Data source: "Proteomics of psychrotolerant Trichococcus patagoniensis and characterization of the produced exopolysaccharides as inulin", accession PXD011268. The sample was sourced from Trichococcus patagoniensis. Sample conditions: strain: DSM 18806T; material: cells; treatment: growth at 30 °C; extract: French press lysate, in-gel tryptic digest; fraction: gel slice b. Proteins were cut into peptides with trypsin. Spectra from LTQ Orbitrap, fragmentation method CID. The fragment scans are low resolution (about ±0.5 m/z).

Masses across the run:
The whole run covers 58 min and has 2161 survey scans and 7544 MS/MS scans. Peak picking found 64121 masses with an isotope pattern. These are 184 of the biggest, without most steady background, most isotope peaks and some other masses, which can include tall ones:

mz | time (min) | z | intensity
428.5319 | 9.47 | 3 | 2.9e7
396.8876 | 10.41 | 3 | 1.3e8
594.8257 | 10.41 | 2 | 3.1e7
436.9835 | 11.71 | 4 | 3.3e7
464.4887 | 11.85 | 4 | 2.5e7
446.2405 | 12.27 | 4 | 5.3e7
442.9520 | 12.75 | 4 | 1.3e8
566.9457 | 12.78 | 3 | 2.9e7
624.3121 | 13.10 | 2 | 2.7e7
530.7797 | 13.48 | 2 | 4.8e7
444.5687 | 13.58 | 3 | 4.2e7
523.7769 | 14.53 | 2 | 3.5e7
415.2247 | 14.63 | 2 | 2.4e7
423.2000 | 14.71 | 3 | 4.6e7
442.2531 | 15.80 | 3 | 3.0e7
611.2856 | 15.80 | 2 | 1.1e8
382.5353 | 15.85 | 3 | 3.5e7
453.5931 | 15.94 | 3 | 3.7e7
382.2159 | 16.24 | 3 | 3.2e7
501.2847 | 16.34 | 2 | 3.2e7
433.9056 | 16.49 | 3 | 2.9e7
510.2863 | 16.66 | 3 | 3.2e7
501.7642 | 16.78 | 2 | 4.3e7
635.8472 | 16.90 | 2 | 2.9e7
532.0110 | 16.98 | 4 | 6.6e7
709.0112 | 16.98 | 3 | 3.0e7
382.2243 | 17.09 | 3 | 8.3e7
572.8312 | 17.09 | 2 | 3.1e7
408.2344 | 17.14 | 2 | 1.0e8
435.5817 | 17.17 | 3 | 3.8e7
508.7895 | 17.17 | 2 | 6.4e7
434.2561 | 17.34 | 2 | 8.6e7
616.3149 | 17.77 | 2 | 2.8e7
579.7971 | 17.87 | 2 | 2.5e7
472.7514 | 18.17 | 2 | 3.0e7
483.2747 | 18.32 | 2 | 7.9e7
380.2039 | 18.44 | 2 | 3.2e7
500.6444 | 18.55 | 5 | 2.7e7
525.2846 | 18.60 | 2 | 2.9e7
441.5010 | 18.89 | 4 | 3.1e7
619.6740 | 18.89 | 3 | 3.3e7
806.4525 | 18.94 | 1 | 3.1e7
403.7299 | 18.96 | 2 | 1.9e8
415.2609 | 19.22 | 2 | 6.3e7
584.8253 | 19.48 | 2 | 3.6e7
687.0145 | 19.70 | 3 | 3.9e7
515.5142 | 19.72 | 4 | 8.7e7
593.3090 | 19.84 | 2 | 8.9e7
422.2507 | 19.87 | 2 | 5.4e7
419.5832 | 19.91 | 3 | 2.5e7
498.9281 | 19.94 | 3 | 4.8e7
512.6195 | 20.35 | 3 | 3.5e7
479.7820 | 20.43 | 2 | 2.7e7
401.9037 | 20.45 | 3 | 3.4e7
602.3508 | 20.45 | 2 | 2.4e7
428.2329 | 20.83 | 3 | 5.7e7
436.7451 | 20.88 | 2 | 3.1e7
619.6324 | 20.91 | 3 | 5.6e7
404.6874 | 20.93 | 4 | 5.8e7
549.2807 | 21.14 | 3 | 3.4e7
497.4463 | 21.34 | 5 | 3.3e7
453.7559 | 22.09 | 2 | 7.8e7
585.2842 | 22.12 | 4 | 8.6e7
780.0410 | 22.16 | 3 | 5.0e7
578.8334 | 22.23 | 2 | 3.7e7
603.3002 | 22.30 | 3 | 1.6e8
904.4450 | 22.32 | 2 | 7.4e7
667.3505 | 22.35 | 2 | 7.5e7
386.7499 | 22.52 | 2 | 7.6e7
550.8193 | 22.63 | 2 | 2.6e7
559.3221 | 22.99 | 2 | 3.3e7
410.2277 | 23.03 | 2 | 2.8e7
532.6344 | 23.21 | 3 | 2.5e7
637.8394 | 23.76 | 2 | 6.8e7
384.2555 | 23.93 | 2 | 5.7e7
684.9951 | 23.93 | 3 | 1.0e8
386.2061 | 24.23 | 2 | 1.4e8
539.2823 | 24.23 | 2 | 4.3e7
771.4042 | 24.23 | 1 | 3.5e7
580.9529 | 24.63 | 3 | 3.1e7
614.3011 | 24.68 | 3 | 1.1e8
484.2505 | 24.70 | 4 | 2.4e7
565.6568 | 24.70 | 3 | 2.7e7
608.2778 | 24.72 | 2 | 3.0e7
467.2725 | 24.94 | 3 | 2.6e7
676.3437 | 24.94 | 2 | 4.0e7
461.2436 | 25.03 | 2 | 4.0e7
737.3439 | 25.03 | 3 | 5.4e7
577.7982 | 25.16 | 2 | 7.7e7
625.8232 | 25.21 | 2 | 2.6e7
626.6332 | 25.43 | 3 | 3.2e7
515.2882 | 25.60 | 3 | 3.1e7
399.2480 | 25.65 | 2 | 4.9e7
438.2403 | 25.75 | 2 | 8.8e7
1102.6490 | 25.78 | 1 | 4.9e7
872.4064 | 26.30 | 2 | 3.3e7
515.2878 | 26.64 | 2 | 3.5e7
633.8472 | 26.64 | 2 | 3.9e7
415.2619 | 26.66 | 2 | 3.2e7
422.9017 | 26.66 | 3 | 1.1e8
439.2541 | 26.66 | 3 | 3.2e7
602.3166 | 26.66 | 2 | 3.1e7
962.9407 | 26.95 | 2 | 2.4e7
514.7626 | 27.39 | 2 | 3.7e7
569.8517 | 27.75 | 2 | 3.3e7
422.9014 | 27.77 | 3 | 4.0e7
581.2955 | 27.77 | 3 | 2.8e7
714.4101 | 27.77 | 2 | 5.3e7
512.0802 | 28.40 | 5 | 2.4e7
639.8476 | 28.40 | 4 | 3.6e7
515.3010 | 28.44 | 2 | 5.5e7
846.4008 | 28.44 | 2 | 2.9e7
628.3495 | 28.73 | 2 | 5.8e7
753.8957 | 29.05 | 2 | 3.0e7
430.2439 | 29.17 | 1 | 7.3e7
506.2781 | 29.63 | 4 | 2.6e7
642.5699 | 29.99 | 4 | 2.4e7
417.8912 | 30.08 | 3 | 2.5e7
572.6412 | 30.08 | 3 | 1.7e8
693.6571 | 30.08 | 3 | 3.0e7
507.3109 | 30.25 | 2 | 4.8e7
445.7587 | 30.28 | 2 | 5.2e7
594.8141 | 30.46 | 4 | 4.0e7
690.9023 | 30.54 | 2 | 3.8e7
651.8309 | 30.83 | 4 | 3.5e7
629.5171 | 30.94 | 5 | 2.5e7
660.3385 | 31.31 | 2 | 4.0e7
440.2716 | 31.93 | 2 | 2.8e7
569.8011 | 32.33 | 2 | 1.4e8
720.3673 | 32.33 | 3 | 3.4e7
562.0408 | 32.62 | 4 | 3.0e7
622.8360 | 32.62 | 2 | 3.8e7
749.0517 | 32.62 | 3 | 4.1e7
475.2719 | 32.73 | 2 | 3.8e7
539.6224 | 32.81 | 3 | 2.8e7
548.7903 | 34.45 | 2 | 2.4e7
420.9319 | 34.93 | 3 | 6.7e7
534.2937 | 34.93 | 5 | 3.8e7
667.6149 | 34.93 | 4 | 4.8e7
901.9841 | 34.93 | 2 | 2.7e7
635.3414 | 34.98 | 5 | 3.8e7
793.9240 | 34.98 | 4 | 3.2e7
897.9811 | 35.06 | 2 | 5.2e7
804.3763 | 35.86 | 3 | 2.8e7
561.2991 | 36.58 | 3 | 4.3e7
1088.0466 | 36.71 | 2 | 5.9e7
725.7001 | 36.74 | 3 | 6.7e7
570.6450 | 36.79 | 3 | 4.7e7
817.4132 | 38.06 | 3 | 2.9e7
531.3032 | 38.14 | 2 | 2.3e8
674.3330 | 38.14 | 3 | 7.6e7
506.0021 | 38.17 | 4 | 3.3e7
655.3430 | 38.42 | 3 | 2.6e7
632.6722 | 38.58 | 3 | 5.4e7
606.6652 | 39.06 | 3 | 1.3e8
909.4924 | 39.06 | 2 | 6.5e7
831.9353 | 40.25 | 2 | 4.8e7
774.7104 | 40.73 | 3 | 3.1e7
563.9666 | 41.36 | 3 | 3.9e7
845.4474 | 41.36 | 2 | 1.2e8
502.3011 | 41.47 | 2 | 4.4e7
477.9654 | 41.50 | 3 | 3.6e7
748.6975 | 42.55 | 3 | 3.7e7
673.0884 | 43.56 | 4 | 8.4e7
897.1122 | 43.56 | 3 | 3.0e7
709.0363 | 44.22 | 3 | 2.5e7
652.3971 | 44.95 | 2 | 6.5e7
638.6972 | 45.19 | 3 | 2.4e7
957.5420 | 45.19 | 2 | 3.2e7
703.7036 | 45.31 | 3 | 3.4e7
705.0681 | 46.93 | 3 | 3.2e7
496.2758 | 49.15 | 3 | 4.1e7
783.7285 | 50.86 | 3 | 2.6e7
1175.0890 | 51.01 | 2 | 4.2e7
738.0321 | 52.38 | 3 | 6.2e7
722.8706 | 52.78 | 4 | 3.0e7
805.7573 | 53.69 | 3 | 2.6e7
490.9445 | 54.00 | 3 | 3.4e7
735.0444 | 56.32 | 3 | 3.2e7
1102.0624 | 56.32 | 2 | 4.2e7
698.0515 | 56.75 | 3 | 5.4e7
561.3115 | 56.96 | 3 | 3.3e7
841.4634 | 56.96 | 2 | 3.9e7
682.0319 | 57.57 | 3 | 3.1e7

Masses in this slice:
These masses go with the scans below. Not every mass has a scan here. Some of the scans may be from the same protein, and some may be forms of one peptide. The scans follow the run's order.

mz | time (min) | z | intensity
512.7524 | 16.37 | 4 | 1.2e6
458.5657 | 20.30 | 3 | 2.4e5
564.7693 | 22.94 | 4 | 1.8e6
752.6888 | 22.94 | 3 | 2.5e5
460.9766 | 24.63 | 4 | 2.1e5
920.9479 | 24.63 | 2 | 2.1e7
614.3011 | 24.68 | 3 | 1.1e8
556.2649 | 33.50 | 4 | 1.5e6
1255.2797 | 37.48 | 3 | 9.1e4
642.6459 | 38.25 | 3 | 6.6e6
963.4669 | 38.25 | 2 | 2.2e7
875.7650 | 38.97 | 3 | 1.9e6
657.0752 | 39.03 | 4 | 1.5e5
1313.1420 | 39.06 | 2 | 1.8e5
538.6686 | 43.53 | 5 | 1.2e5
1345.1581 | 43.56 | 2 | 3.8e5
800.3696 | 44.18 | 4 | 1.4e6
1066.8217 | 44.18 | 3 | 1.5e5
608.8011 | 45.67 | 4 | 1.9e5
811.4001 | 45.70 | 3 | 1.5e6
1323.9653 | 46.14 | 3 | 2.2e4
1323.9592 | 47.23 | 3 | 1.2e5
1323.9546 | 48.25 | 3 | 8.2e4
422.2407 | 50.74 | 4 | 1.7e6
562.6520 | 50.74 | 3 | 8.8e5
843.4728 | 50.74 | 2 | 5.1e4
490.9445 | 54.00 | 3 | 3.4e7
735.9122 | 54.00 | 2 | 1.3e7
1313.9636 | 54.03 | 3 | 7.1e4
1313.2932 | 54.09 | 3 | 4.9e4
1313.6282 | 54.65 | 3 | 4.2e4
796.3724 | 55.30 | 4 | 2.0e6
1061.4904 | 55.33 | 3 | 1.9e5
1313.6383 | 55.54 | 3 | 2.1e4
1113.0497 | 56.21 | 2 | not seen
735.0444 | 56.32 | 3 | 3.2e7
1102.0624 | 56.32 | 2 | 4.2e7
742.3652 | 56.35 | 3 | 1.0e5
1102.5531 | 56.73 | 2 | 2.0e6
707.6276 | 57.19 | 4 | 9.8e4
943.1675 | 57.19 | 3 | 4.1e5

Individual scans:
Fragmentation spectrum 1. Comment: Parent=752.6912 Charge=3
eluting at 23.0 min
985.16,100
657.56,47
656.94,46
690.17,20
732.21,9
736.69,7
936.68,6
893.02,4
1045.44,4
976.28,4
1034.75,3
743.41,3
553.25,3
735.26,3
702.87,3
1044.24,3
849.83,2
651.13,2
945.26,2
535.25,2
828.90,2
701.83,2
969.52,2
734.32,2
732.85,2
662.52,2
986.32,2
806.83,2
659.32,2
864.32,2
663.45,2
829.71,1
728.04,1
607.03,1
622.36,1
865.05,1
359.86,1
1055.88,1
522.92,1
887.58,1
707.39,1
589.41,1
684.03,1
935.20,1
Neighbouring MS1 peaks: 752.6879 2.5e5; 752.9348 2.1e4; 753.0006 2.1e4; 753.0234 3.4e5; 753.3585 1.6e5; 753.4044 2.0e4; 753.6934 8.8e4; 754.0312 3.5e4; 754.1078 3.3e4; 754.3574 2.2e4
Fragment assignments: {"y15+++": 553.25, "y17++ +GA": 893.02, "y18++ +S": 936.68, "y19++ +P": 985.16, "y20++ +V": 1034.75, "y20+++": 690.17}
Leading candidate: GMVPSGASTGEHEAIELRDGDK
Conf.: fairly confident

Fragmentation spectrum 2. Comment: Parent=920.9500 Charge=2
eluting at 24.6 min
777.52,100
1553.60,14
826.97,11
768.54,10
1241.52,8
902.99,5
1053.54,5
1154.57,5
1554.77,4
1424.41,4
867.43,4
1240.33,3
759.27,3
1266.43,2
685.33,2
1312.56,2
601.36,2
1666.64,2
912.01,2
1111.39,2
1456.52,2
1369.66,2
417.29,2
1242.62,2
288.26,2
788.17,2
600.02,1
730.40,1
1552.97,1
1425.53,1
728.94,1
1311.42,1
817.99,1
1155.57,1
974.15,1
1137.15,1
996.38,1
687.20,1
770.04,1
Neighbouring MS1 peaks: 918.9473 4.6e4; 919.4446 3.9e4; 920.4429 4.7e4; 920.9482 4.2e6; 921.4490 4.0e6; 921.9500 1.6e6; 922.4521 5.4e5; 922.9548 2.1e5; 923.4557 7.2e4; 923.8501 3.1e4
Fragment assignments: {"y5+": 601.36, "y6+ +E": 730.40, "y7+ +H": 867.43, "y8+ +E": 996.38, "y9+ +G": 1053.54, "y10+ +T": 1154.57, "y11+ +S": 1241.52, "y12+ +A": 1312.56, "y13++ +G": 685.33, "y16++ +VPS": 826.97, "b12+": 1111.39, "b13+ +E": 1240.33, "b15+ +AI": 1424.41, "b17+ +EL": 1666.64, "y15-H2O++ or b16-H2O++": 768.54, "y15++ or b16++": 777.52, "y15+ or b16+": 1553.60, "y10+ 13C": 1155.57, "y11+ 13C": 1242.62, "b15+ 13C": 1425.53}
Leading candidate: GMVPSGASTGEHEAIELR
Conf.: confident

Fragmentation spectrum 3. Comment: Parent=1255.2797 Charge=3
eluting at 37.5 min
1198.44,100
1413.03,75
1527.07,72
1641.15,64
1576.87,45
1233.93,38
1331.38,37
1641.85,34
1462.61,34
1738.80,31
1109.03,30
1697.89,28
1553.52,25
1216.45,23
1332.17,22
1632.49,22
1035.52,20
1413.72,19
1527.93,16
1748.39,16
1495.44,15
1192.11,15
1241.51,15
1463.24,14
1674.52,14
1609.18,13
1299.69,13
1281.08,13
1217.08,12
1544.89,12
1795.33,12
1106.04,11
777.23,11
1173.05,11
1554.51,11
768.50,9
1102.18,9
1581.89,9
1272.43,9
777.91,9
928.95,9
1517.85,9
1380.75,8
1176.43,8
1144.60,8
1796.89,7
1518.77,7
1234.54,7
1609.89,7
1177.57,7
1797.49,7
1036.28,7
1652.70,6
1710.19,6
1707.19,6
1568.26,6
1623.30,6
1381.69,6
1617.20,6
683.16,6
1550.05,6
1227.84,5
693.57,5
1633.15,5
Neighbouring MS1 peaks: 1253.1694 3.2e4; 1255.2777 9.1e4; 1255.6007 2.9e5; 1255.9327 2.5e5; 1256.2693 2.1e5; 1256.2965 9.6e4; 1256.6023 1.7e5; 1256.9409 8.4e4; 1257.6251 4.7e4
Fragment assignments: {"y11+": 1241.51, "y15+": 1553.52, "y15++": 777.23, "y16+ +V": 1652.70, "y18++ +GM[Oxidation]": 928.95, "y20++ +GR": 1035.52, "y21++ +F": 1109.03, "y22++ +A": 1144.60, "y23++ +G": 1173.05, "y24++ +S": 1216.45, "y25++ +E": 1281.08, "y26++ +T": 1331.38, "y27++ +Y": 1413.03, "y28++ +V": 1462.61, "y29++ +E": 1527.07, "y30++ +V": 1576.87, "y31++ +E": 1641.15, "y32++ +I": 1697.89, "y33++ +T": 1748.39, "y34++ +P": 1796.89, "b10+": 1102.18, "b21++": 1106.04, "b30++": 1517.85, "b31++ +E": 1581.89, "b33++ +AI": 1674.52, "b34++ +E": 1738.80, "b35++ +L": 1795.33, "a7+": 683.16, "b23++ or y34+++": 1198.44, "b32-NH3++ or b32-H2O++": 1609.18, "y15+ 13C": 1554.51}
Leading candidate: GNPTIEVEVYTESGAFGRGM[Oxidation]VPSGASTGEHEAIELR
Conf.: confident

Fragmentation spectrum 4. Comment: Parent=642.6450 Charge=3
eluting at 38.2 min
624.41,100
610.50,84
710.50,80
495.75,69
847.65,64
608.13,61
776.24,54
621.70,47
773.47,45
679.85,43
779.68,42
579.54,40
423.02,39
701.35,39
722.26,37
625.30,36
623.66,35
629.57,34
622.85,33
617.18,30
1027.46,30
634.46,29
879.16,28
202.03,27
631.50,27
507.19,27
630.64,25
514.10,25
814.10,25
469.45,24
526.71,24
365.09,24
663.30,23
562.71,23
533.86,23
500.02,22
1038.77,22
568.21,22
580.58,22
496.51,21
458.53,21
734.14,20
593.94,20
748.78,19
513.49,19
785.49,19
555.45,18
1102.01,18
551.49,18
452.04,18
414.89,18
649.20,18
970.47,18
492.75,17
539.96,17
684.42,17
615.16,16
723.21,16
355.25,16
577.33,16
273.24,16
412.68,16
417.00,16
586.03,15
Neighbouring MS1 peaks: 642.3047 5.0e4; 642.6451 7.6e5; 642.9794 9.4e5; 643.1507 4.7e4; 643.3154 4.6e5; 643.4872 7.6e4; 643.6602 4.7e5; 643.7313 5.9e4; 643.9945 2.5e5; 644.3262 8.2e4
Compared with scan 3, the neutral mass is about 1837.90 Da lighter. Moved by the same mass, divided by the ion's charge: that scan's y26++ to 412.68 (y8++ here), y29++ to 608.13 (y11++ here), y31++ to 722.26 (y13++ here).
Fragment assignments: {"y5+": 507.19, "y8++ +TES": 412.68, "y11++ +EVY": 608.13, "y13++ +EV": 722.26, "b13++": 710.50, "b16++ +GAF": 847.65, "y6-NH3+": 577.33, "b13-H2O++": 701.35}
Leading candidate: GNPTIEVEVYTESGAFGR
Conf.: fairly confident

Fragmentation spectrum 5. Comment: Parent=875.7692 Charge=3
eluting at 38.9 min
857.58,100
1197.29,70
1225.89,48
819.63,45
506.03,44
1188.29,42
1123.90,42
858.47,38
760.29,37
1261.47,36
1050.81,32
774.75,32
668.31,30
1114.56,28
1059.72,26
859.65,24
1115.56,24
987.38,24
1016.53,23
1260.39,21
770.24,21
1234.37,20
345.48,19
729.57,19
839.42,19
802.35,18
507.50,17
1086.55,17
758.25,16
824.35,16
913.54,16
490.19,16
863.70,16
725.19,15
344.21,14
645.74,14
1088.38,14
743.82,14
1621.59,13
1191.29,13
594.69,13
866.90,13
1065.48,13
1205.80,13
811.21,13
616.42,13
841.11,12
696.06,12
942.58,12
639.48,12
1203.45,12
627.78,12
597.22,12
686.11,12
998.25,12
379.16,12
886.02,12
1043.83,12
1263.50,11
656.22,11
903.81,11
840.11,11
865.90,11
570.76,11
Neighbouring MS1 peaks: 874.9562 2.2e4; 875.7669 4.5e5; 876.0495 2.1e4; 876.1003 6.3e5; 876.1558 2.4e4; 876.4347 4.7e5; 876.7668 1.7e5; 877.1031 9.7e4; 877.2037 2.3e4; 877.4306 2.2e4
Fragment assignments: {"y3+ +FGR": 379.16, "y5+ +GA": 507.50, "y8+ +TES": 824.35, "y9+ +Y": 987.38, "y10+ +V": 1086.55, "b12++": 656.22, "b15++ +VEV": 819.63, "b18++ +YTE": 1016.53, "b20++ +SG": 1088.38, "b21++ +A": 1123.90, "b22++ +F": 1197.29, "b23++ +G": 1225.89, "y5-NH3+": 490.19}
Leading candidate: EVLDSRGNPTIEVEVYTESGAFGR
Conf.: fairly confident

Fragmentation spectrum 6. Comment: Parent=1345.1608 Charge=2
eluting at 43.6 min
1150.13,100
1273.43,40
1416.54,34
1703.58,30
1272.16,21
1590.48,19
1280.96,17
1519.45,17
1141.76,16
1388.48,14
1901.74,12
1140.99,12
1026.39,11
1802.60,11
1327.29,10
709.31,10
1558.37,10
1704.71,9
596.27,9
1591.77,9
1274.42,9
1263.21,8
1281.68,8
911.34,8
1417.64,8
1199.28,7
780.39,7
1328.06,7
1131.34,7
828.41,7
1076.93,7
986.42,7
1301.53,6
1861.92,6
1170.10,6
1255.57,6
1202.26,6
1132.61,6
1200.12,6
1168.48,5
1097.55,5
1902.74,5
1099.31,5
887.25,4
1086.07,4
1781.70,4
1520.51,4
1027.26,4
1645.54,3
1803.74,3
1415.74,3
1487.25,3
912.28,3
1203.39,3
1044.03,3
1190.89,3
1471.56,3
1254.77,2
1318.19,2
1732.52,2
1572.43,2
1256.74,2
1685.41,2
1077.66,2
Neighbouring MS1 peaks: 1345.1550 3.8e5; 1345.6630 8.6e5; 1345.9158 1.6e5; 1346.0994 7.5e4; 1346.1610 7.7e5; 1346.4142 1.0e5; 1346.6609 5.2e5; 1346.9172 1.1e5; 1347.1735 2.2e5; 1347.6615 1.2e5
Fragment assignments: {"y9+": 1131.34, "y10+ +A": 1202.26, "y11+ +A": 1273.43, "y12+ +D": 1388.48, "y13+ +M": 1519.45, "y14+ +A": 1590.48, "y15+ +L": 1703.58, "y16+ +V": 1802.60, "y17+ +V": 1901.74, "y21++": 1150.13, "y23++ +YV": 1280.96, "b9+": 887.25, "b10+ +V": 986.42, "b11+ +L": 1099.31, "b13+ +AM": 1301.53, "b14+ +D": 1416.54, "b17+ +AAS": 1645.54, "b18+ +S": 1732.52, "y8-H2O+": 1026.39, "y14-H2O+": 1572.43, "y21-H2O++": 1140.99, "b24++ or y23-H2O++": 1272.16, "y10+ 13C": 1203.39, "y11+ 13C": 1274.42, "b14+ 13C": 1417.64, "y13+ 13C": 1520.51, "y15+ 13C": 1704.71, "y16+ 13C": 1803.74, "y17+ 13C": 1902.74}
Leading candidate: AGYVPGKDVVLAMDAASSEFYNKEK
Conf.: confident

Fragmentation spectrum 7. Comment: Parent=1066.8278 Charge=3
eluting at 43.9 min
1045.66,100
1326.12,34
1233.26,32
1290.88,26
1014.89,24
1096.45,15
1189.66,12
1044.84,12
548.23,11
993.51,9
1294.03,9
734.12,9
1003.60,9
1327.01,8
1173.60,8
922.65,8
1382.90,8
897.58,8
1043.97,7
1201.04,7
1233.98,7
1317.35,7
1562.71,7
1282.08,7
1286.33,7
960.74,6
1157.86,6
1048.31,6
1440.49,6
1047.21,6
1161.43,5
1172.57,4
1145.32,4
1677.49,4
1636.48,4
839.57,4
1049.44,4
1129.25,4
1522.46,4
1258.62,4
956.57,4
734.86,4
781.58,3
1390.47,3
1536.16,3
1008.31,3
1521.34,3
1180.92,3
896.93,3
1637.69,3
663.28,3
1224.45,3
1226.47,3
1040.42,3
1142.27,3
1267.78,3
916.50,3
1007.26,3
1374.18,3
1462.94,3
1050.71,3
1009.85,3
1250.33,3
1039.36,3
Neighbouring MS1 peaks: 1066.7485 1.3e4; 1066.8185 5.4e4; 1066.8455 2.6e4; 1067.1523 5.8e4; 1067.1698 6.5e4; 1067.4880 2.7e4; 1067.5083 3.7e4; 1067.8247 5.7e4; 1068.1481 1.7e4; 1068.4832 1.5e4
Fragment assignments: {"y5+": 663.28, "y7+ +YA": 897.58, "y9+ +EF": 1173.60, "y12+ +EM[Oxidation]I": 1562.71, "y16++": 1003.60, "y18++ +GE": 1096.45, "y20++ +GE": 1189.66, "y22++ +DS": 1290.88, "y26+++": 1014.89, "b10+": 1007.26, "y4+ or b5+": 548.23, "b7+ or y6+": 734.12, "y21++ or b22++": 1233.26, "y23++ or b24++": 1326.12}
Leading candidate: GVYDLADSGEGEKTVDEM[Oxidation]IEFYADLC[Carbamidomethyl]KK
Conf.: confident

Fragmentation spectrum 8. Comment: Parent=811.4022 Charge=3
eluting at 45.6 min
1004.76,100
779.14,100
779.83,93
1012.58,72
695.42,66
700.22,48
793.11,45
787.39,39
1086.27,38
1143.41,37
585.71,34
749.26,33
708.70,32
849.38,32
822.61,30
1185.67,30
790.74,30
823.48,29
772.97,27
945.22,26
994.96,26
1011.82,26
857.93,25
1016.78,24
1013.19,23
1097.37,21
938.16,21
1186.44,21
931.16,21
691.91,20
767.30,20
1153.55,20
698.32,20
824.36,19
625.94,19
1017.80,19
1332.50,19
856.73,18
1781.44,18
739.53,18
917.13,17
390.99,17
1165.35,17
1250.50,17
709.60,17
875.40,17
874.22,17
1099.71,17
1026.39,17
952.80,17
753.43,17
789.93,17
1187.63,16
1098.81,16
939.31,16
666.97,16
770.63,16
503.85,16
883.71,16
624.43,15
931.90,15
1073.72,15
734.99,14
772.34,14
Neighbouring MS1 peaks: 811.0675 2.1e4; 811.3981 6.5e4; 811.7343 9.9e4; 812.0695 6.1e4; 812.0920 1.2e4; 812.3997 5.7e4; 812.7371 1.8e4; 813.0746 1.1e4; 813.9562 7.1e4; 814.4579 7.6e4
Relative to scan 6, the neutral mass is about 257.12 Da lighter. Recurring here: scan 6's b11+. Moved by the same mass: scan 6's y9+ to 874.22 (y7+ here), y10+ to 945.22 (y8+ here).
Fragment assignments: {"y5+": 700.22, "y6+ +S": 787.39, "y7+ +S": 874.22, "y8+ +A": 945.22, "b4+": 390.99, "b11+": 1099.71, "b12++ +A": 585.71, "b14++ +MD": 708.70, "b16++ +AA": 779.83, "b19++ +SSE": 931.90, "b20++ +F": 1004.76, "b21++ +Y": 1086.27, "b22++ +N": 1143.41, "y19-H2O++": 1012.58, "b18-H2O++": 857.93}
Leading candidate: AGYVPGKDVVLAMDAASSEFYNK
Conf.: confident

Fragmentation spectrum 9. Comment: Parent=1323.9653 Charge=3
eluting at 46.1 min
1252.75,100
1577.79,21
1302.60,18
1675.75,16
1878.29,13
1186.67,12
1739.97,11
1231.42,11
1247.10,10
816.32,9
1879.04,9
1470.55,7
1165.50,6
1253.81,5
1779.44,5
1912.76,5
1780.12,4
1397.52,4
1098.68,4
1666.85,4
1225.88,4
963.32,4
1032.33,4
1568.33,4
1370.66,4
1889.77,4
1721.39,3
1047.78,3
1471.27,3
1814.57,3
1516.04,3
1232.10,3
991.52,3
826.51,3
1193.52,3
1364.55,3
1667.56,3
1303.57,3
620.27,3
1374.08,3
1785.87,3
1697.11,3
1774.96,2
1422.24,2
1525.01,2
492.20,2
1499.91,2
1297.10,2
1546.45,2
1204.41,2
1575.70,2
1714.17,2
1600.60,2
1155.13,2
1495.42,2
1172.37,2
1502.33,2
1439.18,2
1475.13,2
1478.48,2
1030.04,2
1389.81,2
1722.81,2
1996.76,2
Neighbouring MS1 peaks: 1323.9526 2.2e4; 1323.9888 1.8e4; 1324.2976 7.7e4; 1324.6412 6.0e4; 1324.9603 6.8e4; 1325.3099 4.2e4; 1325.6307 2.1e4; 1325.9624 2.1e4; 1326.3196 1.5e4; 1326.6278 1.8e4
Fragment assignments: {"y6+": 620.27, "y8+ +PV": 816.32, "y12+": 1370.66, "y13+ +E": 1499.91, "y15+ +FQ": 1774.96, "y16+ +D": 1889.77, "y25++": 1364.55, "y34++": 1878.29, "y34+++": 1252.75, "b16++": 826.51, "b21++": 1098.68, "b22++ +F": 1172.37, "b25++ +QEF": 1374.08, "b28++ +MIM[Dioxidation]": 1577.79, "b30++ +PV": 1675.75, "b32++ +GA": 1739.97, "b30-H2O++": 1666.85, "y32+++ or y21-H2O++": 1186.67}
Leading candidate: TLPTPM[Oxidation]MNIINGGSHADNSIDFQEFMIM[Dioxidation]PVGAPTFK
Conf.: doubtful
Next best: TLPTPMM[Oxidation]NIINGGSHADNSIDFQEFM[Dioxidation]IMPVGAPTFK [doubtful]; TLPTPM[Oxidation]MNIINGGSHADNSIDFQEFM[Dioxidation]IMPVGAPTFK [doubtful]
Too few site-determining ions to place the modification firmly.

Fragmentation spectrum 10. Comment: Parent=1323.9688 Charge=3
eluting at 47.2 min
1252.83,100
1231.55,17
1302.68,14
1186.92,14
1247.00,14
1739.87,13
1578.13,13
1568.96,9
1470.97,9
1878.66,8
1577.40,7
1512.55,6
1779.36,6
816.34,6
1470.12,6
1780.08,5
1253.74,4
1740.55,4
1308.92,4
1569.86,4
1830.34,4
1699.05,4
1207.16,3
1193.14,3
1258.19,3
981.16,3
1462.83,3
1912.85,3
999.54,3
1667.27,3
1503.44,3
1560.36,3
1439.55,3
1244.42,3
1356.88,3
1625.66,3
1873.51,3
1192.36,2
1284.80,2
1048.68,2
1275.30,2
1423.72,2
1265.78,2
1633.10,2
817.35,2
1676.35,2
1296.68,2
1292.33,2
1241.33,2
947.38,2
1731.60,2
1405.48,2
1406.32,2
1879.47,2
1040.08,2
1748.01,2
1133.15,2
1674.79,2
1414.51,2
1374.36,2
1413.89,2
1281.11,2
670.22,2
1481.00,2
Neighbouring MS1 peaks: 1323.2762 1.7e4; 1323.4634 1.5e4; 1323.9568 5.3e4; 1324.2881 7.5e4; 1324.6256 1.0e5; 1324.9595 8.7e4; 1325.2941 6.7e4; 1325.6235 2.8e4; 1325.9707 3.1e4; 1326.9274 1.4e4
Fragment assignments: {"y8+": 816.34, "y11+ +M[Oxidation]IM": 1207.16, "y16+": 1873.51, "y27++": 1470.12, "y34+++": 1252.83, "b11+": 1258.19, "b20++": 1048.68, "b28++": 1578.13, "b32++": 1739.87, "y15-H2O+": 1740.55, "y22-H2O++": 1247.00, "b11-NH3+": 1241.33, "b28-NH3++ or b28-H2O++": 1568.96, "y8+ 13C": 817.35}
Leading candidate: TLPTPMM[Dioxidation]NIINGGSHADNSIDFQEFM[Oxidation]IMPVGAPTFK
Conf.: doubtful
Next best: TLPTPM[Dioxidation]MNIINGGSHADNSIDFQEFM[Oxidation]IMPVGAPTFK [doubtful]
Too few site-determining ions to place the modification firmly.

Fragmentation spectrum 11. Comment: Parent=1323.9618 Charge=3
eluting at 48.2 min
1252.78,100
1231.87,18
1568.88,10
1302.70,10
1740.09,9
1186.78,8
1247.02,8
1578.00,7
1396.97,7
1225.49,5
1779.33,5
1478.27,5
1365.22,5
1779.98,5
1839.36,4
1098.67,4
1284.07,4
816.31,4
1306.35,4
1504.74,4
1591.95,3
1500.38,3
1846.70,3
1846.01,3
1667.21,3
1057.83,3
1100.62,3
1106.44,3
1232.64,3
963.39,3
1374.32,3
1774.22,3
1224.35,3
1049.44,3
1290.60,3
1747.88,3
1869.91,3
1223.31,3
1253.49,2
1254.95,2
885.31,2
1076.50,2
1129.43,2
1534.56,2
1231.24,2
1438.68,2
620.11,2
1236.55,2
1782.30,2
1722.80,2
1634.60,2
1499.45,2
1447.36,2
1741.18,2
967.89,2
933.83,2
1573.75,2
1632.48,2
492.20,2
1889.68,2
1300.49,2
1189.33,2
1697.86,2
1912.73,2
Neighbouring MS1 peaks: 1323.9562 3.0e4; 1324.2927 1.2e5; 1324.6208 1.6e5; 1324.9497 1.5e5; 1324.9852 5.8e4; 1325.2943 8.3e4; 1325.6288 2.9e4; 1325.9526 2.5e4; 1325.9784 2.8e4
Fragment assignments: {"y27++": 1478.27, "y29++ +NI": 1591.95, "y34+++": 1252.78, "b21++": 1098.67, "b24++ +FQE": 1300.49, "b25++ +F": 1374.32, "b28++ +MIM[Dioxidation]": 1578.00, "b32++": 1740.09, "b28-H2O++": 1568.88, "y32+++ or y21-H2O++": 1186.78}
Leading candidate: TLPTPM[Oxidation]MNIINGGSHADNSIDFQEFMIM[Dioxidation]PVGAPTFK
Conf.: doubtful
Next best: TLPTPM[Oxidation]MNIINGGSHADNSIDFQEFM[Dioxidation]IMPVGAPTFK [doubtful]; TLPTPMM[Oxidation]NIINGGSHADNSIDFQEFM[Dioxidation]IMPVGAPTFK [doubtful]
Too few site-determining ions to place the modification firmly.

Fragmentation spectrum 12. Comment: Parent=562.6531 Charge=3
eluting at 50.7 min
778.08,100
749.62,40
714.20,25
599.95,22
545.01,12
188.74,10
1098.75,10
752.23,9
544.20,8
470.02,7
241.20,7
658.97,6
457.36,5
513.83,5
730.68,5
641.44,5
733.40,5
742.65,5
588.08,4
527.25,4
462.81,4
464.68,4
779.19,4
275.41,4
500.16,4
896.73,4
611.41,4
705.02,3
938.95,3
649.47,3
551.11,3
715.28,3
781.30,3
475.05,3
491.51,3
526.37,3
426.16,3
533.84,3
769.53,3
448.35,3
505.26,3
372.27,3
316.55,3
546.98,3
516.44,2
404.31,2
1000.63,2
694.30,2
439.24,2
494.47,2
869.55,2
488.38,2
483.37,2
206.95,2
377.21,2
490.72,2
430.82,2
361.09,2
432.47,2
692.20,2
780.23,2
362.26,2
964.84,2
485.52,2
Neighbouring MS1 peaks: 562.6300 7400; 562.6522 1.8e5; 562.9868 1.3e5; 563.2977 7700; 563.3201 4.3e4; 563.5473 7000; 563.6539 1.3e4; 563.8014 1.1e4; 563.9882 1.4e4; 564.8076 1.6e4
Fragment assignments: {"y4+": 475.05, "y5+ +I": 588.08, "y11++": 599.95, "y13++ +EV": 714.20, "y14++ +A": 749.62, "y15++ +G": 778.08, "b2+ +MG": 188.74}
Leading candidate: MGAEVFHALAAILKSK
Conf.: confident

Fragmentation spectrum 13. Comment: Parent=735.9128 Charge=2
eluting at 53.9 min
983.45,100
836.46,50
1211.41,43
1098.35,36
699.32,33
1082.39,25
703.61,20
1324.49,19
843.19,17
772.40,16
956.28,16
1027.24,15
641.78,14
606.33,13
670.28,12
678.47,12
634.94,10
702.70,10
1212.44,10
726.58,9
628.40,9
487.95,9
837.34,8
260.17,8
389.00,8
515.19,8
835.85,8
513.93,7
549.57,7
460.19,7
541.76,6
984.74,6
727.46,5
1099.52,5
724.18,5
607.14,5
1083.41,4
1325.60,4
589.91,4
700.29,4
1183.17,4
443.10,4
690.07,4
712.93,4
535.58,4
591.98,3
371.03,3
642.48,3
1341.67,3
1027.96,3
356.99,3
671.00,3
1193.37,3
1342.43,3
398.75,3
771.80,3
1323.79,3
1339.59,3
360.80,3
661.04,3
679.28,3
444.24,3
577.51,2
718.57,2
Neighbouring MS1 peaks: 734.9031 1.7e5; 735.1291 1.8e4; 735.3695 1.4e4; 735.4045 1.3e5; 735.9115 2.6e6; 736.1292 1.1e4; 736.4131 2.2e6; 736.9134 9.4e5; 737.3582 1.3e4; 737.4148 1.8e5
Fragment assignments: {"y5+": 515.19, "y6+ +L": 628.40, "y7+ +A": 699.32, "y8+ +H": 836.46, "y9+ +F": 983.45, "y10+ +V": 1082.39, "y10++": 541.76, "y12++ +AE": 641.78, "y13+ +G": 1339.59, "y13++": 670.28, "b4+": 389.00, "b5+ +V": 487.95, "b6+ +F": 634.94, "b7+ +H": 772.40, "b8+ +A": 843.19, "b9+ +L": 956.28, "b10+ +A": 1027.24, "b11+ +A": 1098.35, "b13+ +IL": 1324.49, "b4-H2O+": 371.03, "a5+": 460.19, "y2+ or b3+": 260.17, "y11++ or b12++": 606.33, "y11+ or b12+": 1211.41, "precursor-H2O++": 726.58, "y7+ 13C": 700.29, "y8+ 13C": 837.34, "y10+ 13C": 1083.41, "b11+ 13C": 1099.52, "b13+ 13C": 1325.60}
Leading candidate: MGAEVFHALAAILK
Conf.: confident

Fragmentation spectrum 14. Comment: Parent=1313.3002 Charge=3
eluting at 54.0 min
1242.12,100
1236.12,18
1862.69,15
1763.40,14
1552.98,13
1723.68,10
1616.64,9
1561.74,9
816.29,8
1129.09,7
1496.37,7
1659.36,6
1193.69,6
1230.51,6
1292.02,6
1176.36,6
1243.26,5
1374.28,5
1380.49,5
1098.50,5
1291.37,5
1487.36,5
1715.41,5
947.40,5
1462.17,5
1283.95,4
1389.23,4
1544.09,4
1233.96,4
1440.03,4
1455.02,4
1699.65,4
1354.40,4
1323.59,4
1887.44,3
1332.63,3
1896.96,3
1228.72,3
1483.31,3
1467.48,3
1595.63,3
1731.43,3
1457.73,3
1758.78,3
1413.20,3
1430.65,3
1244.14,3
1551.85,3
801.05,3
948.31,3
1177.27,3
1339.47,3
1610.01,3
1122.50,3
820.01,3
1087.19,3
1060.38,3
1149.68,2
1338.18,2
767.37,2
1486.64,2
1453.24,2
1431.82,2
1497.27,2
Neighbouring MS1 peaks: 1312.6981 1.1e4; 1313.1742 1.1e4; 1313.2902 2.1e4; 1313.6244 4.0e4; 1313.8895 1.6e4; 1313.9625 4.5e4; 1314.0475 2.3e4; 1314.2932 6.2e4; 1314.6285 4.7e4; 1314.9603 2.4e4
Fragment assignments: {"y8+": 816.29, "y9+ +M": 947.40, "y27++": 1462.17, "y34++": 1862.69, "y34+++": 1242.12, "b21++": 1098.50, "b23++ +FQ": 1236.12, "b25++ +EF": 1374.28, "b27++ +MI": 1496.37, "b28++ +M": 1561.74, "b32++": 1723.68, "b28-H2O++": 1552.98, "y32++ or b33-H2O++": 1763.40, "y9+ 13C": 948.31}
Leading candidate: TLPTPMM[Oxidation]NIINGGSHADNSIDFQEFMIMPVGAPTFK
Conf.: tentative
Next best: TLPTPM[Oxidation]MNIINGGSHADNSIDFQEFMIMPVGAPTFK [tentative]
Too few site-determining ions to place the modification firmly.

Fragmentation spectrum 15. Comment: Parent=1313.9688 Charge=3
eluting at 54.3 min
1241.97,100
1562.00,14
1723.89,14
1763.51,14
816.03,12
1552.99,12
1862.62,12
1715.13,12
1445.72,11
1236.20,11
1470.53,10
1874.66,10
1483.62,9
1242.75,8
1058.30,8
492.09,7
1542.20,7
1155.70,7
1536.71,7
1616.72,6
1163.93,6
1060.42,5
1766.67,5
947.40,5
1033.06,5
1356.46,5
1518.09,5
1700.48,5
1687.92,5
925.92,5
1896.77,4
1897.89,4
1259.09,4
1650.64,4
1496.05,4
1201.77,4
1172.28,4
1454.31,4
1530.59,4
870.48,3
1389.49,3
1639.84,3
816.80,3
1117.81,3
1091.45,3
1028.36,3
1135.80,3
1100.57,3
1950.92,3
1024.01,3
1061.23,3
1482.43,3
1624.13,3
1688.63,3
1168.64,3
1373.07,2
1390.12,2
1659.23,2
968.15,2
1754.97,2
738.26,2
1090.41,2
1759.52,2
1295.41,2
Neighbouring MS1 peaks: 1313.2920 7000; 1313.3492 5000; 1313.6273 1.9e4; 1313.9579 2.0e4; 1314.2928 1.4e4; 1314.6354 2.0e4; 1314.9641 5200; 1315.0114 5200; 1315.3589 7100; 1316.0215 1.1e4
Fragment assignments: {"y9+": 947.40, "y10+ +I": 1060.42, "y13+ +EFM[Oxidation]": 1483.62, "y25++": 1356.46, "y27++ +IN": 1470.53, "y34++": 1862.62, "y34+++": 1241.97, "b20++": 1033.06, "b21++ +D": 1090.41, "b22++ +F": 1163.93, "b27++": 1496.05, "b28++ +M": 1562.00, "b32++": 1723.89, "y18-H2O++": 1028.36, "b30-H2O++": 1650.64, "y34-NH3+++ or y34-H2O+++": 1236.20, "b28-H2O++ or b28-NH3++": 1552.99, "y32++ or b33-H2O++": 1763.51, "y10+ 13C": 1061.23}
Leading candidate: TLPTPMMNIINGGSHADNSIDFQEFM[Oxidation]IMPVGAPTFK isolated at M+2
Conf.: leaning
Next best: TLPTPMMNIIN[Deamidated]GGSHADNSIDFQEFM[Oxidation]IMPVGAPTFK isolated at M+1 [doubtful]
Deamidation and a 13C precursor both add about 1 Da.

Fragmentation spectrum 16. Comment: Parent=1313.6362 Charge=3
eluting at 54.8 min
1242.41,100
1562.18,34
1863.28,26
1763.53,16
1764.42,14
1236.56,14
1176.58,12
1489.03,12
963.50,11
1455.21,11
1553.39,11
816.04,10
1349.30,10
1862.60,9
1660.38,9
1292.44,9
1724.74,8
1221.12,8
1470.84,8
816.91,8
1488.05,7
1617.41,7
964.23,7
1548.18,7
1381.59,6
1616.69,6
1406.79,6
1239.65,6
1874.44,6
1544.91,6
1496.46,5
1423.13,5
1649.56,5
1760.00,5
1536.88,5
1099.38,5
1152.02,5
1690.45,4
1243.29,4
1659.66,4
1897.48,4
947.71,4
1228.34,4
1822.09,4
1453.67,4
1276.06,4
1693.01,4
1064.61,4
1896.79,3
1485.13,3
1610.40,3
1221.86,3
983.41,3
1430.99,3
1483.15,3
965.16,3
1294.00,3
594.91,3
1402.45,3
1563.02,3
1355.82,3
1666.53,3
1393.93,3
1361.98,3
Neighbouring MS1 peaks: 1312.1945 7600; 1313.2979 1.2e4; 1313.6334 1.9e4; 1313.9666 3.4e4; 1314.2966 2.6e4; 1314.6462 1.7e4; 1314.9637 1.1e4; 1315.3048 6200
Fragment assignments: {"y9+": 963.50, "y20++": 1152.02, "y27++": 1470.84, "y32+++": 1176.58, "y34++ +PT": 1863.28, "y34+++": 1242.41, "b27++": 1489.03, "b28++ +M[Oxidation]": 1562.18, "b30++ +PV": 1660.38, "b32++ +GA": 1724.74, "b35++ +PTF": 1896.79, "b28-H2O++": 1553.39, "y32++ or b33-H2O++": 1763.53}
Leading candidate: TLPTPMMNIIN[Deamidated]GGSHADNSIDFQEFMIM[Oxidation]PVGAPTFK
Conf.: tentative
Next best: TLPTPMMNIINGGSHADNSIDFQEFMIM[Oxidation]PVGAPTFK isolated at M+1 [doubtful]; TLPTPMMNIINGGSHADN[Deamidated]SIDFQEFMIM[Oxidation]PVGAPTFK [doubtful]; TLPTPMMNIINGGSHADNSIDFQ[Deamidated]EFMIM[Oxidation]PVGAPTFK [doubtful]
Deamidation and a 13C precursor both add about 1 Da.

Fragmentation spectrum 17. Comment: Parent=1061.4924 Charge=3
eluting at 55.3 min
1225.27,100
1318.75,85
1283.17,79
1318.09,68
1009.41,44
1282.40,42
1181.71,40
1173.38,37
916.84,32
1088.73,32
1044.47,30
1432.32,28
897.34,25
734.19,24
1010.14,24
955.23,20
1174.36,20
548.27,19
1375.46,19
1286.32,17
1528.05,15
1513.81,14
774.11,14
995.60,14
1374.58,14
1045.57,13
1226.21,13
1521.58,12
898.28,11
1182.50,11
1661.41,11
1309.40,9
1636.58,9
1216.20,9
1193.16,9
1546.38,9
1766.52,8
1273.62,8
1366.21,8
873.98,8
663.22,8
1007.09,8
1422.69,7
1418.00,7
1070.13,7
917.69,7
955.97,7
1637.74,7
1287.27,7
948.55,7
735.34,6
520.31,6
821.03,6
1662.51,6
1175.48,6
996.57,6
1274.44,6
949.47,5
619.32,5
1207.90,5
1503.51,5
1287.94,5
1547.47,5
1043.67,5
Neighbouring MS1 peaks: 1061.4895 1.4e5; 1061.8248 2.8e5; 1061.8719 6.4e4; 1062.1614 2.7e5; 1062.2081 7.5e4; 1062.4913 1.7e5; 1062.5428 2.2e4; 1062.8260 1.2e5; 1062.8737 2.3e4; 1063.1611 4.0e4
Compared with scan 7, the neutral mass is about 16.01 Da lighter. Recurring here: scan 7's y5+, y7+ and y9+. Moved by the same mass, divided by the ion's charge: scan 7's y12+ to 1546.38, y16++ to 995.60, y18++ to 1088.73, y20++ to 1181.71, y22++ to 1282.40.
Fragment assignments: {"y5+": 663.22, "y7+ +YA": 897.34, "y8+ +F": 1044.47, "y9+ +E": 1173.38, "y10+ +I": 1286.32, "y12+ +EM": 1546.38, "y12++": 774.11, "y13+ +D": 1661.41, "y16++ +KTV": 995.60, "y18++ +GE": 1088.73, "y20++ +GE": 1181.71, "y22++ +DS": 1282.40, "y24+++ +LA": 916.84, "y25++ +D": 1432.32, "y25+++": 955.23, "y26++ +Y": 1513.81, "y26+++": 1009.41, "b6+": 619.32, "b12+": 1193.16, "b14+ +KT": 1422.69, "b15+ +V": 1521.58, "b16+ +D": 1636.58, "b20++": 1070.13, "y22-H2O++": 1273.62, "b15-H2O+": 1503.51, "y4+ or b5+": 548.27, "y6+ or b7+": 734.19, "b22-H2O++ or y21-H2O++": 1216.20, "y21++ or b22++": 1225.27, "y23++ or b24++": 1318.09, "y24++ or b25++": 1374.58, "y7+ 13C": 898.28, "y8+ 13C": 1045.57, "y9+ 13C": 1174.36, "y10+ 13C": 1287.27, "y12+ 13C": 1547.47, "b16+ 13C": 1637.74, "y13+ 13C": 1662.51}
Leading candidate: GVYDLADSGEGEKTVDEMIEFYADLC[Carbamidomethyl]KK
Conf.: confident

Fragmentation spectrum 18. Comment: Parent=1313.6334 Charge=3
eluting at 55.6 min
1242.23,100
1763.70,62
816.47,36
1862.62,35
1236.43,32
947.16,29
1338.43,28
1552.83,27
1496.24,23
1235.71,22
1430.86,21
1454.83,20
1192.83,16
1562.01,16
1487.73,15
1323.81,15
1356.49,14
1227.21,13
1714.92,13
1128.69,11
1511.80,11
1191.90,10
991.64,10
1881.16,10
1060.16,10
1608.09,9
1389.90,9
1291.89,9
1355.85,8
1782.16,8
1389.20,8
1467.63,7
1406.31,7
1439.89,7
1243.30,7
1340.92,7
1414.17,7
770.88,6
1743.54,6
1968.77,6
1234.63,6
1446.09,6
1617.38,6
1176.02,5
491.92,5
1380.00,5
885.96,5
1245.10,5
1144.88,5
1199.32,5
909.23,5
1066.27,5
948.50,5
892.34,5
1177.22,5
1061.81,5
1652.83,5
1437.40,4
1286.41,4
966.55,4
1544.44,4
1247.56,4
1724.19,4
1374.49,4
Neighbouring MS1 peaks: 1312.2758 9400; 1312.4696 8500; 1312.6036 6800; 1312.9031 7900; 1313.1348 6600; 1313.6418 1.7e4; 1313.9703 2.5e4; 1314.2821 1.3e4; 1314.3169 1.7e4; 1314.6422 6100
Fragment assignments: {"y8+": 816.47, "y9+ +M": 947.16, "y12+ +FMI": 1338.43, "y13+ +E": 1467.63, "y26++": 1406.31, "y32++": 1763.70, "y34++ +PT": 1862.62, "y34+++": 1242.23, "b10+": 1128.69, "b16+": 1652.83, "b19+ +DNS": 1968.77, "b23++": 1236.43, "b25++ +EF": 1374.49, "b26++ +M": 1439.89, "b28++ +IM": 1562.01, "b32++": 1724.19, "b27-H2O++": 1487.73, "y23++ or b24-H2O++": 1291.89}
Leading candidate: TLPTPM[Oxidation]MNIIN[Deamidated]GGSHADNSIDFQEFMIMPVGAPTFK
Conf.: tentative
Next best: TLPTPM[Oxidation]MNIINGGSHADNSIDFQEFMIMPVGAPTFK isolated at M+1 [doubtful]; TLPTPMM[Oxidation]NIINGGSHADNSIDFQ[Deamidated]EFMIMPVGAPTFK [doubtful]; TLPTPM[Oxidation]MNIINGGSHADN[Deamidated]SIDFQEFMIMPVGAPTFK [doubtful]

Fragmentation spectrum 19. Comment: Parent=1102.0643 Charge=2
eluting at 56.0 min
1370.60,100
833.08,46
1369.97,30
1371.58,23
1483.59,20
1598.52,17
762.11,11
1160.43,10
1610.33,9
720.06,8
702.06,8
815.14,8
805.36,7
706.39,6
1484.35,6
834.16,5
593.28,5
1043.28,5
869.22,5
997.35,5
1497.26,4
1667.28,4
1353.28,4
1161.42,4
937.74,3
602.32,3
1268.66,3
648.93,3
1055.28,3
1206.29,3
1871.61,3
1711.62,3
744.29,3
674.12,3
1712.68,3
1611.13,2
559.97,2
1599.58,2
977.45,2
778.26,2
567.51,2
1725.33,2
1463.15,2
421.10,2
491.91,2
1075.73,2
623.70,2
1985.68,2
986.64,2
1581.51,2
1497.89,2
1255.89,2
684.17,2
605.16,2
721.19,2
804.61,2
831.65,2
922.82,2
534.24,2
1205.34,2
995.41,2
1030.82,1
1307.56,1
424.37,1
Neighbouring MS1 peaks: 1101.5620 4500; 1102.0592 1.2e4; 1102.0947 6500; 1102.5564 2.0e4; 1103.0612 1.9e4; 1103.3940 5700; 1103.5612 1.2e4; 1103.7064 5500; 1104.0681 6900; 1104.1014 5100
Fragment assignments: {"y6+": 593.28, "y7+ +L": 706.39, "y8+ +Y": 869.22, "y9+ +Q": 997.35, "y10+ +Y": 1160.43, "y12+ +PL": 1370.60, "y13+ +I": 1483.59, "y14+ +D": 1598.52, "y15+ +L": 1711.62, "y16++ +Y": 937.74, "b5+": 491.91, "b6+ +L": 605.16, "b7+ +D": 720.06, "b8+ +I": 833.08, "b10+ +PL": 1043.28, "b11+ +Y": 1206.29, "b14+ +QYL": 1610.33, "b17+ +GGF": 1871.61, "b18+ +N": 1985.68, "b7-H2O+": 702.06, "b8-H2O+": 815.14, "a8+": 805.36, "b7+ 13C": 721.19, "b8+ 13C": 834.16, "y10+ 13C": 1161.42, "y12+ 13C": 1371.58, "y14+ 13C": 1599.58, "y15+ 13C": 1712.68}
Leading candidate: AAADYLDIPLYQYLGGFNAK
Conf.: confident

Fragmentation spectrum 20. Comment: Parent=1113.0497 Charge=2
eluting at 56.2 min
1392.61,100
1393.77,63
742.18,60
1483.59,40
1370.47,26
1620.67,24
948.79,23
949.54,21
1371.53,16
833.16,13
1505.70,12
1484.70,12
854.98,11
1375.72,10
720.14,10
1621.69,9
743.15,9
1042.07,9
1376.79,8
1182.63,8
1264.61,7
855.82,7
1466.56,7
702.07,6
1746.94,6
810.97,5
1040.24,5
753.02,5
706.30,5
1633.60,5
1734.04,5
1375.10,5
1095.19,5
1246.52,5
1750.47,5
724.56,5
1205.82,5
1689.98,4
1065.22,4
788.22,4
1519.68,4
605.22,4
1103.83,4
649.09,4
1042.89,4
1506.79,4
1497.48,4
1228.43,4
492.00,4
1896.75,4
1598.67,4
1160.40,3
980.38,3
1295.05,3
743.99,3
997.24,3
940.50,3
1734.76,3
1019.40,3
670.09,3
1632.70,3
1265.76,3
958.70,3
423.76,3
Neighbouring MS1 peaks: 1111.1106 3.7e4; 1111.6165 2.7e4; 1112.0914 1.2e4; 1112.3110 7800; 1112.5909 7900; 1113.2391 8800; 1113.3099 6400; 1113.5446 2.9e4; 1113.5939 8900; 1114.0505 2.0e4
Compared with scan 19, the neutral mass is about 21.97 Da heavier. The peaks in common include that scan's b5+, b6+, y7+, y10+, y12+ and y13+. Moved by the same mass: scan 19's b7+ to 742.18, b8+ to 854.98, b10+ to 1065.22, b11+ to 1228.43, b14+ to 1632.70.
Fragment assignments: {"y7+": 706.30, "y10+ +YQY": 1160.40, "y12+ +PL": 1370.47, "y13+ +I": 1483.59, "y14+ +D[Cation:Na]": 1620.67, "y14++": 810.97, "y16+ +YL": 1896.75, "y16++": 948.79, "y18++ +AD": 1042.07, "b5+": 492.00, "b6+ +L": 605.22, "b7+ +D[Cation:Na]": 742.18, "b8+ +I": 854.98, "b10+ +PL": 1065.22, "b11+ +Y": 1228.43, "b13+ +QY": 1519.68, "b14+ +L": 1632.70, "y9-NH3+": 980.38, "y13-NH3+": 1466.56, "b7+ 13C": 743.15, "b8+ 13C": 855.82, "y12+ 13C": 1371.53, "y13+ 13C": 1484.70, "y14+ 13C": 1621.69}
Leading candidate: AAADYLDIPLYQYLGGFNAK plus a sodium ion in place of a proton (+21.982 Da), site not determined
Conf.: fairly confident

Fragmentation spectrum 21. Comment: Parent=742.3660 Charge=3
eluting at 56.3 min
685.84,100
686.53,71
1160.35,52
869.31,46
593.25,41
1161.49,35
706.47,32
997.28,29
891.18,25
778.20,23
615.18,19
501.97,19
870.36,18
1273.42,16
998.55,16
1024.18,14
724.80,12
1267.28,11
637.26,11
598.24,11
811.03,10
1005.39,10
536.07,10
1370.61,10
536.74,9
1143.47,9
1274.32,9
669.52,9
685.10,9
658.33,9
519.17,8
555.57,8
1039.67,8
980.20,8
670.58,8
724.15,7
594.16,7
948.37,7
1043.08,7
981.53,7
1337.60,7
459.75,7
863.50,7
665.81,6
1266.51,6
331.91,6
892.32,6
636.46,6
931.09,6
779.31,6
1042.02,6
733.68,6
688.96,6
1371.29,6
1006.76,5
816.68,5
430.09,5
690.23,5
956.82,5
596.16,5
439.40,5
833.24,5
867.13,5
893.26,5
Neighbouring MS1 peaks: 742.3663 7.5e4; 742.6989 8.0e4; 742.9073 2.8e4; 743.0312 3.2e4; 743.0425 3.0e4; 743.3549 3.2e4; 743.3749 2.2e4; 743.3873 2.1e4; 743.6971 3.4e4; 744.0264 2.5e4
The same neutral mass as scan 20, in a different charge state and at about the same time. Recurring here: that scan's y7+, y10+, y12+, y14++ and y18++.
Fragment assignments: {"y3+ +NAK": 331.91, "y5+ +GF": 536.07, "y6+ +G": 593.25, "y7+ +L": 706.47, "y8+ +Y": 869.31, "y9+ +Q": 997.28, "y10+ +Y": 1160.35, "y11+ +L": 1273.42, "y11++": 637.26, "y12+ +P": 1370.61, "y12++": 685.84, "y14++ +D[Cation:Na]I": 811.03, "y18++": 1042.02, "b11++": 615.18, "b14++ +QYL": 816.68, "y5-NH3+": 519.17, "y10-NH3+": 1143.47, "b7-H2O+": 724.15, "y6+ 13C": 594.16, "y8+ 13C": 870.36, "y10+ 13C": 1161.49, "y11+ 13C": 1274.32}
Leading candidate: AAADYLDIPLYQYLGGFNAK plus a sodium ion in place of a proton (+21.982 Da), site not determined
Conf.: fairly confident

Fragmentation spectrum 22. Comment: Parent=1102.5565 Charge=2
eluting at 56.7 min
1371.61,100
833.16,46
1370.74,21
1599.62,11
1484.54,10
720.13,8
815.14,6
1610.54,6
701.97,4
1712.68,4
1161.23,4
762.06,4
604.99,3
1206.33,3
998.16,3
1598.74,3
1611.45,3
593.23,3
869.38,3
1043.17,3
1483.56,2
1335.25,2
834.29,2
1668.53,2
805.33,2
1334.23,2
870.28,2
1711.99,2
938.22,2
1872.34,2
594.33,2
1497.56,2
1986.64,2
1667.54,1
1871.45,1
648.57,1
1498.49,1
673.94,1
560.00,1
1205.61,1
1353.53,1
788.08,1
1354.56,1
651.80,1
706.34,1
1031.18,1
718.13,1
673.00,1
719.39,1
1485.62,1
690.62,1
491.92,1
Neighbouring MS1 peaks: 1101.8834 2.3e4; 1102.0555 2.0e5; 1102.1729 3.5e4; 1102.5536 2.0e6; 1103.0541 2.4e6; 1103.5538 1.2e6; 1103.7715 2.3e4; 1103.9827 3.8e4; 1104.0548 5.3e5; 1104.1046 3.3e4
Fragment assignments: {"y6+": 593.23, "y8+ +YL": 869.38, "y9+ +Q[Deamidated]": 998.16, "y10+ +Y": 1161.23, "y12+ +PL": 1371.61, "y13+ +I": 1484.54, "y14+ +D": 1599.62, "y15+ +L": 1712.68, "b6+": 604.99, "b7+ +D": 720.13, "b8+ +I": 833.16, "b10+ +PL": 1043.17, "b11+ +Y": 1206.33, "b12+ +Q[Deamidated]": 1335.25, "b15+ +YLG": 1668.53, "b7-H2O+": 701.97, "b8-H2O+": 815.14, "a8+": 805.33, "b8+ 13C": 834.29, "y8+ 13C": 870.28, "y13+ 13C": 1485.62}
Leading candidate: AAADYLDIPLYQ[Deamidated]YLGGFNAK
Conf.: tentative
Next best: AAADYLDIPLYQYLGGFN[Deamidated]AK [tentative]; AAADYLDIPLYQYLGGFNAK isolated at M+1 [doubtful]

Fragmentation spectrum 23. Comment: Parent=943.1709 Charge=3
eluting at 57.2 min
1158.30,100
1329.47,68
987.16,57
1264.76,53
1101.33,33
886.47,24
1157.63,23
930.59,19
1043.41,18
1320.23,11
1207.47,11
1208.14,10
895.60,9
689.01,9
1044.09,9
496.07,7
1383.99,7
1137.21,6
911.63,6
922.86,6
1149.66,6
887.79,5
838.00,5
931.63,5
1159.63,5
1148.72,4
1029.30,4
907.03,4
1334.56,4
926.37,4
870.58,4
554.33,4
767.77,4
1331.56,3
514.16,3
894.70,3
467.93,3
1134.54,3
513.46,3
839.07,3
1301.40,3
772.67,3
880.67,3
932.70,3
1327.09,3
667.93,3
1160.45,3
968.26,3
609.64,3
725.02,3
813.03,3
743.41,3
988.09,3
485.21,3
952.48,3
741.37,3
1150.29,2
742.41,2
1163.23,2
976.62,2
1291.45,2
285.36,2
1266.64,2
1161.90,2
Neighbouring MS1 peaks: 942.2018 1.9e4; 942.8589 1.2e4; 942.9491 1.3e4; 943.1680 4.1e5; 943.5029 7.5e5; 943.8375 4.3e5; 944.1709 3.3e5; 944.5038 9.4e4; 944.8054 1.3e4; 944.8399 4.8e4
Fragment assignments: {"y12++": 689.01, "y17++": 930.59, "y18++ +I": 987.16, "y19++ +I": 1043.41, "y20++ +D": 1101.33, "y21++ +N": 1158.30, "y22++ +V": 1208.14, "y23++ +N": 1264.76, "y24++ +E": 1329.47, "b5+": 513.46, "y24-H2O++": 1320.23}
Leading candidate: AVENVNDIIADAILGFDVRDQLAIDK
Conf.: fairly confident

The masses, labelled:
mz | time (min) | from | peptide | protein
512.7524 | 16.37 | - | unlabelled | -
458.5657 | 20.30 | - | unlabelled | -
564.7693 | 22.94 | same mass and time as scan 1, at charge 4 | GMVPSGASTGEHEAIELRDGDK | eno
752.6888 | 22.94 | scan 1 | GMVPSGASTGEHEAIELRDGDK | eno
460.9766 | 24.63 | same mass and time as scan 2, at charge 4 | GMVPSGASTGEHEAIELR | eno
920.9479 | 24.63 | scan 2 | GMVPSGASTGEHEAIELR | eno
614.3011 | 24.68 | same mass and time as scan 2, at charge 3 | GMVPSGASTGEHEAIELR | eno
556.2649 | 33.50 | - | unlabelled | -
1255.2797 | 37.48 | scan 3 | GNPTIEVEVYTESGAFGRGM[Oxidation]VPSGASTGEHEAIELR | eno
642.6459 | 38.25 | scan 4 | GNPTIEVEVYTESGAFGR | eno
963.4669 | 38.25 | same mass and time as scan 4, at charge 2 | GNPTIEVEVYTESGAFGR | eno
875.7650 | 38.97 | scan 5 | EVLDSRGNPTIEVEVYTESGAFGR | eno
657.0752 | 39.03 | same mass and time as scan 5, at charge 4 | EVLDSRGNPTIEVEVYTESGAFGR | eno
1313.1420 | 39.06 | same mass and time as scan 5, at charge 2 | EVLDSRGNPTIEVEVYTESGAFGR | eno
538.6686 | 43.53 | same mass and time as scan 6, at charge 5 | AGYVPGKDVVLAMDAASSEFYNKEK | eno
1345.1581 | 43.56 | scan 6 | AGYVPGKDVVLAMDAASSEFYNKEK | eno
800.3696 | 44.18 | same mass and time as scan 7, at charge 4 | GVYDLADSGEGEKTVDEM[Oxidation]IEFYADLC[Carbamidomethyl]KK | eno
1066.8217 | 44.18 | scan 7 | GVYDLADSGEGEKTVDEM[Oxidation]IEFYADLC[Carbamidomethyl]KK | eno
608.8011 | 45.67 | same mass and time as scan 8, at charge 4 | AGYVPGKDVVLAMDAASSEFYNK | eno
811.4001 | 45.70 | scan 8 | AGYVPGKDVVLAMDAASSEFYNK | eno
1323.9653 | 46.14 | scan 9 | TLPTPM[Oxidation]MNIINGGSHADNSIDFQEFMIM[Dioxidation]PVGAPTFK (only a guess) | eno, if the peptide is right
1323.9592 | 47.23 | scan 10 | TLPTPMM[Dioxidation]NIINGGSHADNSIDFQEFM[Oxidation]IMPVGAPTFK (only a guess) | eno, if the peptide is right
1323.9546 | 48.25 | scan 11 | TLPTPM[Oxidation]MNIINGGSHADNSIDFQEFMIM[Dioxidation]PVGAPTFK (only a guess) | eno, if the peptide is right
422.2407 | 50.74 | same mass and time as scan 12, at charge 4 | MGAEVFHALAAILKSK | eno
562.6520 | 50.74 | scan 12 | MGAEVFHALAAILKSK | eno
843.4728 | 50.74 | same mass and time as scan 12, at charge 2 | MGAEVFHALAAILKSK | eno
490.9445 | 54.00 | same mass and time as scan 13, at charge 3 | MGAEVFHALAAILK | eno
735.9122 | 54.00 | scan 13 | MGAEVFHALAAILK | eno
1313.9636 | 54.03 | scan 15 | TLPTPMMNIINGGSHADNSIDFQEFM[Oxidation]IMPVGAPTFK isolated at M+2 (uncertain) | eno, if the peptide is right
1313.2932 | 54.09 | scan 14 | TLPTPMM[Oxidation]NIINGGSHADNSIDFQEFMIMPVGAPTFK (site uncertain) | eno
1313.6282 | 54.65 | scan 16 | TLPTPMMNIIN[Deamidated]GGSHADNSIDFQEFMIM[Oxidation]PVGAPTFK (only a guess) | eno, if the peptide is right
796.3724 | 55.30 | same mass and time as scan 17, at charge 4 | GVYDLADSGEGEKTVDEMIEFYADLC[Carbamidomethyl]KK | eno
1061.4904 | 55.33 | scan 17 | GVYDLADSGEGEKTVDEMIEFYADLC[Carbamidomethyl]KK | eno
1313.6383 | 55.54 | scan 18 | TLPTPM[Oxidation]MNIIN[Deamidated]GGSHADNSIDFQEFMIMPVGAPTFK (uncertain) | eno, if the peptide is right
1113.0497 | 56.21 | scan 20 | AAADYLDIPLYQYLGGFNAK with a sodium ion in place of a proton (+21.982 Da) (unlocalised) | eno
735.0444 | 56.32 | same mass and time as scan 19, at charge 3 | AAADYLDIPLYQYLGGFNAK | eno
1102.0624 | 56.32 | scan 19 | AAADYLDIPLYQYLGGFNAK | eno
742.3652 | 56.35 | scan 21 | AAADYLDIPLYQYLGGFNAK with a sodium ion in place of a proton (+21.982 Da) (unlocalised) | eno
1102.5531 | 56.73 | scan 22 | AAADYLDIPLYQ[Deamidated]YLGGFNAK (modification uncertain) | eno
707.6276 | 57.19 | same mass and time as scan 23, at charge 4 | AVENVNDIIADAILGFDVRDQLAIDK | eno
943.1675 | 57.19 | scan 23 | AVENVNDIIADAILGFDVRDQLAIDK | eno

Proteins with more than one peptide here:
- Scans 1, 2, 3, 4, 5, 6, 7, 8, 12, 13, 14, 17, 19, 20, 21, 22 and 23: 13 peptides of Enolase (eno, A0A2T5IN80). These scans cover residues 11-56, 67-92, 121-176, 181-196 and 229-281 of its 432 residues. Scans 9, 10, 11, 15, 16 and 18 may belong here too.